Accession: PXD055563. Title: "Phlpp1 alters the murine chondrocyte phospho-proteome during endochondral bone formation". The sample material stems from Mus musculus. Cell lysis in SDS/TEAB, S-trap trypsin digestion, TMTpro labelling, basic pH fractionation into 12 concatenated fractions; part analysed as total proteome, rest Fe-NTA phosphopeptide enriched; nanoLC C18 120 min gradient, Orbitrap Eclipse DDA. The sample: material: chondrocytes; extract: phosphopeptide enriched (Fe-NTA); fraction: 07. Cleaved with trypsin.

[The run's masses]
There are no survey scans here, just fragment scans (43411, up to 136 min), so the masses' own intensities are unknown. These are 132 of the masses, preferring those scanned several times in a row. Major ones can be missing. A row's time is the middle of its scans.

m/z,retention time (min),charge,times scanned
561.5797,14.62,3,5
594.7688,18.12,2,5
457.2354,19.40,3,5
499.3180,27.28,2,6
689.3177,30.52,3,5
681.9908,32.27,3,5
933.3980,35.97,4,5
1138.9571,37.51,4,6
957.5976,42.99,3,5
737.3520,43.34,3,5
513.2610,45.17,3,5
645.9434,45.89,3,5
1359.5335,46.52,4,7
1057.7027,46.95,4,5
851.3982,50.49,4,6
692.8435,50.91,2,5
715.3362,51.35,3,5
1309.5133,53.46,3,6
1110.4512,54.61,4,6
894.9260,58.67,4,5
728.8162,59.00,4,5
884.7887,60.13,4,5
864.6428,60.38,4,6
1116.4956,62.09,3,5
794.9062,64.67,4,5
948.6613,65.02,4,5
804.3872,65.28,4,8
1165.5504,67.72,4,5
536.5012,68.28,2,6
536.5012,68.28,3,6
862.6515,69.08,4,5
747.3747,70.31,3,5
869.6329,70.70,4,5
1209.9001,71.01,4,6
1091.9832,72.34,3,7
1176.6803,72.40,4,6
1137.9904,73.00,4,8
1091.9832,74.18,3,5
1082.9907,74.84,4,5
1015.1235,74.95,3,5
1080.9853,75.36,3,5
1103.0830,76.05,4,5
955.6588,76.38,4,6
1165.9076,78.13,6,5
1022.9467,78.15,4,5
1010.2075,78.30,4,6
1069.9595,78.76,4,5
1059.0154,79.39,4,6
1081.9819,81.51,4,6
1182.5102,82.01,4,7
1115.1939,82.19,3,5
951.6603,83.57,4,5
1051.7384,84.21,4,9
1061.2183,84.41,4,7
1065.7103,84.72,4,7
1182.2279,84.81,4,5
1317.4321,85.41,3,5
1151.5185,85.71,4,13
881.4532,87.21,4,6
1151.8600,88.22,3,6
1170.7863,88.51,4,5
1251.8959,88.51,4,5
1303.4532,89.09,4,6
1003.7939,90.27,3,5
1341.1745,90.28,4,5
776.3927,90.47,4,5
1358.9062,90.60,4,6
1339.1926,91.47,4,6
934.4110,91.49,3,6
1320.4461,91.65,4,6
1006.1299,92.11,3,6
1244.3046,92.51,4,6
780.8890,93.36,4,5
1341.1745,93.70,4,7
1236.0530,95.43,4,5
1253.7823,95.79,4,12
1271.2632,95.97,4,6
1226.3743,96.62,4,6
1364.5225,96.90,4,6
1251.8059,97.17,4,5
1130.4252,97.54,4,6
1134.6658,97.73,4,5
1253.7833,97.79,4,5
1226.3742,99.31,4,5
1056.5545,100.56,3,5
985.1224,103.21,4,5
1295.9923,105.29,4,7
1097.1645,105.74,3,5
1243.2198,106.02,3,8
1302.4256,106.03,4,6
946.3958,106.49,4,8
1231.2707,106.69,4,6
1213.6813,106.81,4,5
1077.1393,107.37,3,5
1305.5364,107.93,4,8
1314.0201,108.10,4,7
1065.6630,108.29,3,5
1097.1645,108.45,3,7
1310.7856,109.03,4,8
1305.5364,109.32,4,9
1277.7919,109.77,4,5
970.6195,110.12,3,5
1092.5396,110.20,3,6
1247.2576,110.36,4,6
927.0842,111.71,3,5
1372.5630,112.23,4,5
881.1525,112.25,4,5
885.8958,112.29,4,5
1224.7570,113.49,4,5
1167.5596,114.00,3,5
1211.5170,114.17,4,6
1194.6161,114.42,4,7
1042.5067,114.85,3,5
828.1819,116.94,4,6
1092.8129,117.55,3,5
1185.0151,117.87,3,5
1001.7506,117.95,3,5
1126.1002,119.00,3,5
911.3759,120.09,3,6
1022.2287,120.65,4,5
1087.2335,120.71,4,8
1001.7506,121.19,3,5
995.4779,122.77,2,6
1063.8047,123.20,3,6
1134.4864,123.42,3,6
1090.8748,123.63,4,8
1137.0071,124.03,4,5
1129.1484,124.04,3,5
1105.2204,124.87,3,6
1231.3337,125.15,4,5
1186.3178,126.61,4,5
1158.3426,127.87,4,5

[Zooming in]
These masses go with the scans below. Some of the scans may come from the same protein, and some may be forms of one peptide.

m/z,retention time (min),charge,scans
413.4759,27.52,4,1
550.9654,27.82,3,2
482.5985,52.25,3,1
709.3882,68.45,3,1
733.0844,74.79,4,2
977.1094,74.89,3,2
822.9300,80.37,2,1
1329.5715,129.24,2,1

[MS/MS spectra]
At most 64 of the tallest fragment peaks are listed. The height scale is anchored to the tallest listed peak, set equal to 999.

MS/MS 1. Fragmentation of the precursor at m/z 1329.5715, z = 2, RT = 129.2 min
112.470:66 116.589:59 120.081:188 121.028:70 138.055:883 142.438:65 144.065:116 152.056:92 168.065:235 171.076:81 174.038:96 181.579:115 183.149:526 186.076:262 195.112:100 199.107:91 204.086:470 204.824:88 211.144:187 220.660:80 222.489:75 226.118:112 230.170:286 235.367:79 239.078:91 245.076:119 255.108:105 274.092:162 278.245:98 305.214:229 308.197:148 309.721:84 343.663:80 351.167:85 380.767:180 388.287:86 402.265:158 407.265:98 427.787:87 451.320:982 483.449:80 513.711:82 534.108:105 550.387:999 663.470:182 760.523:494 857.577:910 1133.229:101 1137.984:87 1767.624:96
Fragment annotation: -
Likeliest peptide: no confident match

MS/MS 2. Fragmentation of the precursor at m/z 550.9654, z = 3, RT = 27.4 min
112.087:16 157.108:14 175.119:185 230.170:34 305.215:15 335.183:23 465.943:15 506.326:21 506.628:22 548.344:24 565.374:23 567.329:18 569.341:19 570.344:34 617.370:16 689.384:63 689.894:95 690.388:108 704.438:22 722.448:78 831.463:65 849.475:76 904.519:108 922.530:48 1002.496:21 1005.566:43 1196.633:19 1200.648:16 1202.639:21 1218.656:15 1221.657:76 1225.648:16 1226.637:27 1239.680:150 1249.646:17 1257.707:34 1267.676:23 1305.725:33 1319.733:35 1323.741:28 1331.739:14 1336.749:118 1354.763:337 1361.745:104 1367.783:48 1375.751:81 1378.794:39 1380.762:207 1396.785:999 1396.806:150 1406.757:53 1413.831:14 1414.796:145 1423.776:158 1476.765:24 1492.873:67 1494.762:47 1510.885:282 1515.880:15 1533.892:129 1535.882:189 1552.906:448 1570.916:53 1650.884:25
Fragment annotation: y1 +R at 175.119 | y3 +K(+304.21)D at 722.448 | b2 +(+304.21)-SR at 548.344 | b6 at 1361.745 | b7 +D at 1476.765 | y1-H2O at 157.108 | y3-H2O at 704.438 | y6-H3PO4 at 1005.566 | b3-H3PO4 at 617.370 | b5-H3PO4 at 831.463 | b7-H3PO4 at 1378.794 | b7-H3PO4^2+ at 689.894 | parent at 1650.884 | Imm-R-NH3 at 112.087 | cleaved tag at 305.215
Likeliest peptide: (+304.21)-SRS(+79.97)VDK(+304.21)DR
Estimated confidence: strong, 90%

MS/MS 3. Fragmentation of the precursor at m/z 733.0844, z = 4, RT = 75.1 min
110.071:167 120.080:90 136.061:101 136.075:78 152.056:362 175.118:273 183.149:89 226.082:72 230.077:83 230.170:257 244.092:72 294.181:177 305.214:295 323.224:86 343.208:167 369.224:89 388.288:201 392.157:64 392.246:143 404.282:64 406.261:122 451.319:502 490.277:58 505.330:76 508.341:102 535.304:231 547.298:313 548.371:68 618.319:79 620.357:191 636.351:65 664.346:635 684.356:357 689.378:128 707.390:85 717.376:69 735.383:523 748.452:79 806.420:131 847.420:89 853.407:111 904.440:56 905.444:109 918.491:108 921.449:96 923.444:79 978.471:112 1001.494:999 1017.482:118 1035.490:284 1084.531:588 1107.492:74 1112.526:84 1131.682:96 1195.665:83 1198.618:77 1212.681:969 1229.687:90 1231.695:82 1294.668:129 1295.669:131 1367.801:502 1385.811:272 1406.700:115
Fragment annotation: y1 +R at 175.118 | y3 +PA at 343.208 | y4 +F at 490.277 | y5 +G at 547.298 | y6 +H at 684.356 | y7 +Y at 847.420 | y8 +G at 904.440 | y9 +P at 1001.494 | b1 +(+304.21)-T at 406.261 | b2 +E at 535.304 | b3 +E at 664.346 | b4 +A at 735.383 | b5 +A at 806.420 | b6 +D at 921.449 | b7 +G at 978.471 | b8 +G at 1035.490 | y10-H3PO4 at 1084.531 | y12-H3PO4 at 1294.668 | b4-H2O at 717.376 | b8-H2O at 1017.482 | a3 at 636.351 | a4 at 707.390 | int(NE-H2O) at 226.082 | int(DGG) at 230.077 | int(NE) at 244.092 | int(PLT(+79.97)) at 392.157 | Imm-H at 110.071 | Imm-F at 120.080 | Imm-Y at 136.075 | cleaved tag at 305.214 | y12-H3PO4 iso1 at 1295.669
Likeliest peptide: (+304.21)-TEEAADGGMQNEPLT(+79.97)PGYHGFPAR
Estimated confidence: very strong, 99%

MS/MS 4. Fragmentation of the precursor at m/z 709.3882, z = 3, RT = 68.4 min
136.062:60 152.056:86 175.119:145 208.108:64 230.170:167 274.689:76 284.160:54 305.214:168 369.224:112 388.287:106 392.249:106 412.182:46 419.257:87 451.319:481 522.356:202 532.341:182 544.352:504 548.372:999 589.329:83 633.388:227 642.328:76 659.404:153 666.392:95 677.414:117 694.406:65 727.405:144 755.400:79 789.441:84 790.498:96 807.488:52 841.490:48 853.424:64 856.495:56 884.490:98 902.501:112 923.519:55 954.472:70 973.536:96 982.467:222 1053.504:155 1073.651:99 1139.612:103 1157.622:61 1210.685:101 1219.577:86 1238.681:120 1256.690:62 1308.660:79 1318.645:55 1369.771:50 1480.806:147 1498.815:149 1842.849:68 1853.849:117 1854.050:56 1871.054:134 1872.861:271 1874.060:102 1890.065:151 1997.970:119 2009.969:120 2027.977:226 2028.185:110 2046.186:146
Fragment annotation: y1 +K(+304.21) at 451.319 | y2 +P at 548.372 | y2^2+ at 274.689 | y3 +E at 677.414 | y4 +L at 790.498 | y7 +PSV at 1073.651 | b2 +(+304.21)-RT(+79.97) at 642.328 | b4 +PN at 853.424 | b5 +E at 982.467 | b6 +A at 1053.504 | y3-H2O at 659.404 | y10-H2O at 1369.771 | b2-H3PO4 at 544.352 | b5-H3PO4 at 884.490 | b8-H3PO4 at 1139.612 | b8-H2O at 1219.577 | b9-H3PO4 at 1238.681 | b9-H2O at 1318.645 | b11-H3PO4 at 1480.806 | a5 at 954.472 | int(PSV) at 284.160 | int(PNEA) at 412.182 | cleaved tag at 305.214
Likeliest peptide: (+304.21)-RT(+79.97)PNEAPSVLEPK(+304.21)
Estimated confidence: very strong, 99%

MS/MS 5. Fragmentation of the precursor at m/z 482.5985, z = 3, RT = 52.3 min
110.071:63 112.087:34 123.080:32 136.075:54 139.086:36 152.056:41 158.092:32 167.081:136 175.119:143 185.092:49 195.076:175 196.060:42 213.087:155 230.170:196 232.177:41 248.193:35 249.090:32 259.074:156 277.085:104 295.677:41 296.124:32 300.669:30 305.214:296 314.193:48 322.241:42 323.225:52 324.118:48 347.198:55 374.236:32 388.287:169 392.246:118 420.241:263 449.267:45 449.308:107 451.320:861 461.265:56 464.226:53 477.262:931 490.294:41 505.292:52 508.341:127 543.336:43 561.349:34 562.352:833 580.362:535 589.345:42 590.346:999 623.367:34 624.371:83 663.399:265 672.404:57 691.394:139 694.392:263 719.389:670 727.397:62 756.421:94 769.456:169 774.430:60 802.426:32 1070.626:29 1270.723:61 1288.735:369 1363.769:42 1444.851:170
Fragment annotation: y1 +K(+304.21) at 451.320 | y2 +E at 580.362 | y3 +M(+15.99) at 727.397 | b1 +(+304.21)-D at 420.241 | b2 +G at 477.262 | b3 +L at 590.346 | b4 +E at 719.389 | y3-CH4SO at 663.399 | b5-CH4SO at 802.426 | a1 at 392.246 | a2 at 449.267 | a3 at 562.352 | a4 at 691.394 | parent-CH4SO^3+ at 461.265 | int(EM(+15.99)-CO) at 249.090 | int(EM(+15.99)-H2O) at 259.074 | int(EM(+15.99)) at 277.085 | cleaved tag at 305.214
Likeliest peptide: (+304.21)-DGLEM(+15.99)EK(+304.21)
Estimated confidence: very strong, 99%

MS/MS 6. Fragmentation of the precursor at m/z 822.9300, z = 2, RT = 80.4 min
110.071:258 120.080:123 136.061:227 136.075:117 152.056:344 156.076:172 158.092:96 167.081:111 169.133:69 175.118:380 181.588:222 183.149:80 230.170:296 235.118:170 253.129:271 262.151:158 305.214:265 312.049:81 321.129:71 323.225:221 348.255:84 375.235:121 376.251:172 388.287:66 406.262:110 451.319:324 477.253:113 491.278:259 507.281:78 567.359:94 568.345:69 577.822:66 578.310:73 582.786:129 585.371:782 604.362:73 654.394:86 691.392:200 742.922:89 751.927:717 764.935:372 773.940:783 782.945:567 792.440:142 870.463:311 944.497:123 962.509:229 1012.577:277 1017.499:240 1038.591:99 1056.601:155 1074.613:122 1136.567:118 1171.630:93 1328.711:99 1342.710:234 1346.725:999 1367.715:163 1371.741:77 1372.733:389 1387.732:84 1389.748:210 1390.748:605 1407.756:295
Fragment annotation: y1 +R at 175.118 | y2 +S at 262.151 | y3 +L at 375.235 | y5 +PI at 585.371 | b1 +(+304.21)-A at 376.251 | b2 +D at 491.278 | b3 +S at 578.310 | b4 +L at 691.392 | b5 +T at 792.440 | y1-NH3 at 158.092 | y5-H2O at 567.359 | y5-NH3 at 568.345 | y6-H3PO4 at 654.394 | y10-H3PO4 at 1056.601 | y10-H2O at 1136.567 | y11-H3PO4 at 1171.630 | b7-H3PO4 at 962.509 | a1 at 348.255 | parent-H3PO4^2+ at 773.940 | cleaved tag at 305.214
Likeliest peptide: (+304.21)-ADSLTTS(+79.97)PILSR
Estimated confidence: strong, 95%

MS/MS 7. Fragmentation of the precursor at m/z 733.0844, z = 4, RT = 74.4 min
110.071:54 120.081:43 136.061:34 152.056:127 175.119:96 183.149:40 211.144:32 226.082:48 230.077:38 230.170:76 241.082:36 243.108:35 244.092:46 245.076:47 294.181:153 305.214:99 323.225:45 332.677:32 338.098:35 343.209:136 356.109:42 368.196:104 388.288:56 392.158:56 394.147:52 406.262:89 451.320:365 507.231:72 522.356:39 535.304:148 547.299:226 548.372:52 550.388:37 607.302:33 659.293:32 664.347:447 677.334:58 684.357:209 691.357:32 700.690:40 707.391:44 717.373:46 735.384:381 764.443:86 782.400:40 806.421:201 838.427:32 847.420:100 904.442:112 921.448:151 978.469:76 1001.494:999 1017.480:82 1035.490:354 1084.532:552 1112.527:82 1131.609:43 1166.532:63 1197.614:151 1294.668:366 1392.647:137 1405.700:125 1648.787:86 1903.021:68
The same precursor as scan 3. Shared peaks include that scan's b8, y1, y3, y5, y6, y7, y8 and y9.
Fragment annotation: y1 +R at 175.119 | y3 +PA at 343.209 | y5 +GF at 547.299 | y6 +H at 684.357 | y7 +Y at 847.420 | y8 +G at 904.442 | y9 +P at 1001.494 | y12 +PLT(+79.97) at 1392.647 | b1 +(+304.21)-T at 406.262 | b2 +E at 535.304 | b3 +E at 664.347 | b4 +A at 735.384 | b5 +A at 806.421 | b6 +D at 921.448 | b7 +G at 978.469 | b8 +G at 1035.490 | b9 +M at 1166.532 | y10-H3PO4 at 1084.532 | y11-H3PO4 at 1197.614 | y12-H3PO4 at 1294.668 | b4-H2O at 717.373 | b8-H2O at 1017.480 | a4 at 707.391 | int(PL-CO) at 183.149 | int(PL) at 211.144 | int(NE-H2O) at 226.082 | int(DGG) at 230.077 | int(QN) at 243.108 | int(NE) at 244.092 | int(PLT(+79.97)) at 392.158 | int(PGYHGF) at 659.293 | Imm-H at 110.071 | Imm-F at 120.081 | cleaved tag at 305.214
Likeliest peptide: (+304.21)-TEEAADGGMQNEPLT(+79.97)PGYHGFPAR
Estimated confidence: very strong, 99%

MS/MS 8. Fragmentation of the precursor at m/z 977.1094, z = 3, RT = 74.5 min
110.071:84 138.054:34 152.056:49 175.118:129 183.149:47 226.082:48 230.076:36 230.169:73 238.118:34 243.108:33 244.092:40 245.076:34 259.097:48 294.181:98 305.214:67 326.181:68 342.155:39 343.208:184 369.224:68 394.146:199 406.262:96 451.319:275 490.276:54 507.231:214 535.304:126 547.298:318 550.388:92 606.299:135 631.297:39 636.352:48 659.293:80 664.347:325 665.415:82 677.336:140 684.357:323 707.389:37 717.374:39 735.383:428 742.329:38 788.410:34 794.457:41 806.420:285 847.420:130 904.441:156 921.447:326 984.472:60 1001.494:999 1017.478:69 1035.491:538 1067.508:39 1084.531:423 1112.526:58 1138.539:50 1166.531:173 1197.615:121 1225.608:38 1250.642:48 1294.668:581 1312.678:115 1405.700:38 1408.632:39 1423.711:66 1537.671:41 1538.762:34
The same neutral mass as scan 3, at another charge. The peaks in common include that scan's y1, y3, y4, y5, y6, y7, y8 and y9.
Fragment annotation: y1 +R at 175.118 | y3 +PA at 343.208 | y4 +F at 490.276 | y5 +G at 547.298 | y6 +H at 684.357 | y7 +Y at 847.420 | y8 +G at 904.441 | y9 +P at 1001.494 | b1 +(+304.21)-T at 406.262 | b2 +E at 535.304 | b3 +E at 664.347 | b4 +A at 735.383 | b5 +A at 806.420 | b6 +D at 921.447 | b8 +GG at 1035.491 | b9 +M at 1166.531 | b11 +QN at 1408.632 | b12 +E at 1537.671 | y3-NH3 at 326.181 | y9-NH3 at 984.472 | y10-H3PO4 at 1084.531 | y11-H3PO4 at 1197.615 | y12-H3PO4 at 1294.668 | y13-H3PO4 at 1423.711 | b4-H2O at 717.374 | b5-H2O at 788.410 | b8-H2O at 1017.478 | a3 at 636.352 | a4 at 707.389 | a9 at 1138.539 | int(NE-H2O) at 226.082 | int(DGG) at 230.076 | int(QN) at 243.108 | int(NE) at 244.092 | int(HGF) at 342.155 | int(PGYHGF) at 659.293 | Imm-H at 110.071 | cleaved tag at 305.214
Likeliest peptide: (+304.21)-TEEAADGGMQNEPLT(+79.97)PGYHGFPAR
Estimated confidence: very strong, 99%

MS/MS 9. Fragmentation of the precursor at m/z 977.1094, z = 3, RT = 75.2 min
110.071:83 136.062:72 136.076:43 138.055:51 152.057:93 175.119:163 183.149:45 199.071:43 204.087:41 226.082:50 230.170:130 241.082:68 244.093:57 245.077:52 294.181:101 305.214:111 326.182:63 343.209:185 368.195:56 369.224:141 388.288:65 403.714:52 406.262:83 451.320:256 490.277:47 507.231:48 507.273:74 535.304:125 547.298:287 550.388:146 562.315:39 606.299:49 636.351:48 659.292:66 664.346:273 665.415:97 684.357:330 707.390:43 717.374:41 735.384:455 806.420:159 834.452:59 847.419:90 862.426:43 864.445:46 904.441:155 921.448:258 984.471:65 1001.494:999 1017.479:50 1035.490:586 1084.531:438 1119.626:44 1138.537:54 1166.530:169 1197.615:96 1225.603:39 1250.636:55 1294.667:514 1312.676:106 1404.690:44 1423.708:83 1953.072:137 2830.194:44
The same precursor as scan 8. The peaks in common include scan 8's y1, y3, y4, y5, y6, y7, y8 and y9.
Fragment annotation: y1 +R at 175.119 | y3 +PA at 343.209 | y4 +F at 490.277 | y5 +G at 547.298 | y6 +H at 684.357 | y7 +Y at 847.419 | y8 +G at 904.441 | y9 +P at 1001.494 | b1 +(+304.21)-T at 406.262 | b2 +E at 535.304 | b3 +E at 664.346 | b4 +A at 735.384 | b5 +A at 806.420 | b6 +D at 921.448 | b8 +GG at 1035.490 | b9 +M at 1166.530 | y3-NH3 at 326.182 | y9-NH3 at 984.471 | y10-H3PO4 at 1084.531 | y11-H3PO4 at 1197.615 | y12-H3PO4 at 1294.667 | y13-H3PO4 at 1423.708 | b4-H2O at 717.374 | b8-H2O at 1017.479 | a3 at 636.351 | a4 at 707.390 | a9 at 1138.537 | int(NE-H2O) at 226.082 | int(NE) at 244.093 | int(PGYHGF) at 659.292 | Imm-H at 110.071 | Imm-Y at 136.076 | cleaved tag at 305.214
Likeliest peptide: (+304.21)-TEEAADGGMQNEPLT(+79.97)PGYHGFPAR
Estimated confidence: very strong, 99%

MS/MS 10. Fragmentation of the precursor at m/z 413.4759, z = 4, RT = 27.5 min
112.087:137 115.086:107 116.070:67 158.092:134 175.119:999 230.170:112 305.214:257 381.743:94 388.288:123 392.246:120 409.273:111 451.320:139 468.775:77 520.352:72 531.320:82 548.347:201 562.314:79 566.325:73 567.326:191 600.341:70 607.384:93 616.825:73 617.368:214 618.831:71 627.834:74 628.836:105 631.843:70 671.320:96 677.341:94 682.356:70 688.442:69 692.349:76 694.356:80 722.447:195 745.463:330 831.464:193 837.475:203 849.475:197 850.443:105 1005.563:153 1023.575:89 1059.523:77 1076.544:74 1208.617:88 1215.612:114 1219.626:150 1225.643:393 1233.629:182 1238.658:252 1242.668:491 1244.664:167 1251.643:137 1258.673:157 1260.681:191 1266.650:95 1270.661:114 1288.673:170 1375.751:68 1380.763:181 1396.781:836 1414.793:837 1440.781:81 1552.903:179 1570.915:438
The same neutral mass as scan 2, at another charge and at about the same time. The peaks in common include scan 2's b2, y1 and y3.
Fragment annotation: y1 +R at 175.119 | y3 +K(+304.21)D at 722.447 | y4 +D at 837.475 | y5^2+ +V at 468.775 | b1 +(+304.21)-S at 392.246 | b2 +R at 548.347 | y1-NH3 at 158.092 | y6-H3PO4 at 1005.563 | b2-NH3 at 531.320 | b3-H3PO4 at 617.368 | b5-H3PO4 at 831.464 | a2 at 520.352 | Imm-R-NH3 at 112.087 | cleaved tag at 305.214
Likeliest peptide: (+304.21)-SRS(+79.97)VDK(+304.21)DR
Estimated confidence: very strong, 99%

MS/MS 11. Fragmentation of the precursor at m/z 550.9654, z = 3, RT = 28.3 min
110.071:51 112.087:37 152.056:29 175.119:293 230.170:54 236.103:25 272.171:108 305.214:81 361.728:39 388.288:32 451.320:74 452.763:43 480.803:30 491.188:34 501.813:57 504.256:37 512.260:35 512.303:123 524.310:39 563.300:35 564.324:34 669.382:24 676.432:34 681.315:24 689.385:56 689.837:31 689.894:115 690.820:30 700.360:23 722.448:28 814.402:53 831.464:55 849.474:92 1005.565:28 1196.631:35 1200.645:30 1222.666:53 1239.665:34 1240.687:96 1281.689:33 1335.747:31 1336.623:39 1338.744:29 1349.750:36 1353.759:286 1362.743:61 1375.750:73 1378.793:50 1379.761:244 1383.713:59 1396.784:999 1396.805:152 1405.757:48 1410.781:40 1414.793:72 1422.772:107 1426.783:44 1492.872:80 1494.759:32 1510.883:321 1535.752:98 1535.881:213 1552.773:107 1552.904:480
Fragment annotation: y1 +R at 175.119 | y3 +K(+304.21)D at 722.448 | y3^2+ at 361.728 | b4 at 814.402 | y6-H3PO4 at 1005.565 | b5-H3PO4 at 831.464 | b7-H3PO4 at 1378.793 | b7-H3PO4^2+ at 689.894 | Imm-R-NH3 at 112.087 | cleaved tag at 305.214
Likeliest peptide: (+304.21)-SRS(+79.97)VDK(+304.21)DR
Estimated confidence: weak, 50%
Lower-ranked matches: (+304.21)-S(+79.97)RSVDK(+304.21)DR, very weak, 35%
The site of the modification is ambiguous.

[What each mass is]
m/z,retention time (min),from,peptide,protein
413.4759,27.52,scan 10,(+304.21)-SRS(+79.97)VDK(+304.21)DR,Pnisr
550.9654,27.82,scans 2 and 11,(+304.21)-SRS(+79.97)VDK(+304.21)DR,Pnisr
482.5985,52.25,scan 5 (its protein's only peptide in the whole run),(+304.21)-DGLEM(+15.99)EK(+304.21),Tpt1 (rests on one peptide)
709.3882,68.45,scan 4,(+304.21)-RT(+79.97)PNEAPSVLEPK(+304.21),Pnisr
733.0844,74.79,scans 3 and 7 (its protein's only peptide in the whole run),(+304.21)-TEEAADGGMQNEPLT(+79.97)PGYHGFPAR,Rbfox2 (rests on one peptide)
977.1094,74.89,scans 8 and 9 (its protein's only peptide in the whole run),(+304.21)-TEEAADGGMQNEPLT(+79.97)PGYHGFPAR,Rbfox2 (rests on one peptide)
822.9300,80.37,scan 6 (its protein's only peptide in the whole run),(+304.21)-ADSLTTS(+79.97)PILSR,Intu (rests on one peptide)
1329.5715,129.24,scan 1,no label,-

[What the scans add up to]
- Scans 2, 4, 10 and 11: 2 peptides of Arginine/serine-rich protein PNISR (Pnisr, A2AJT4). These scans cover residues 484-496 and 670-677 of its 805 residues.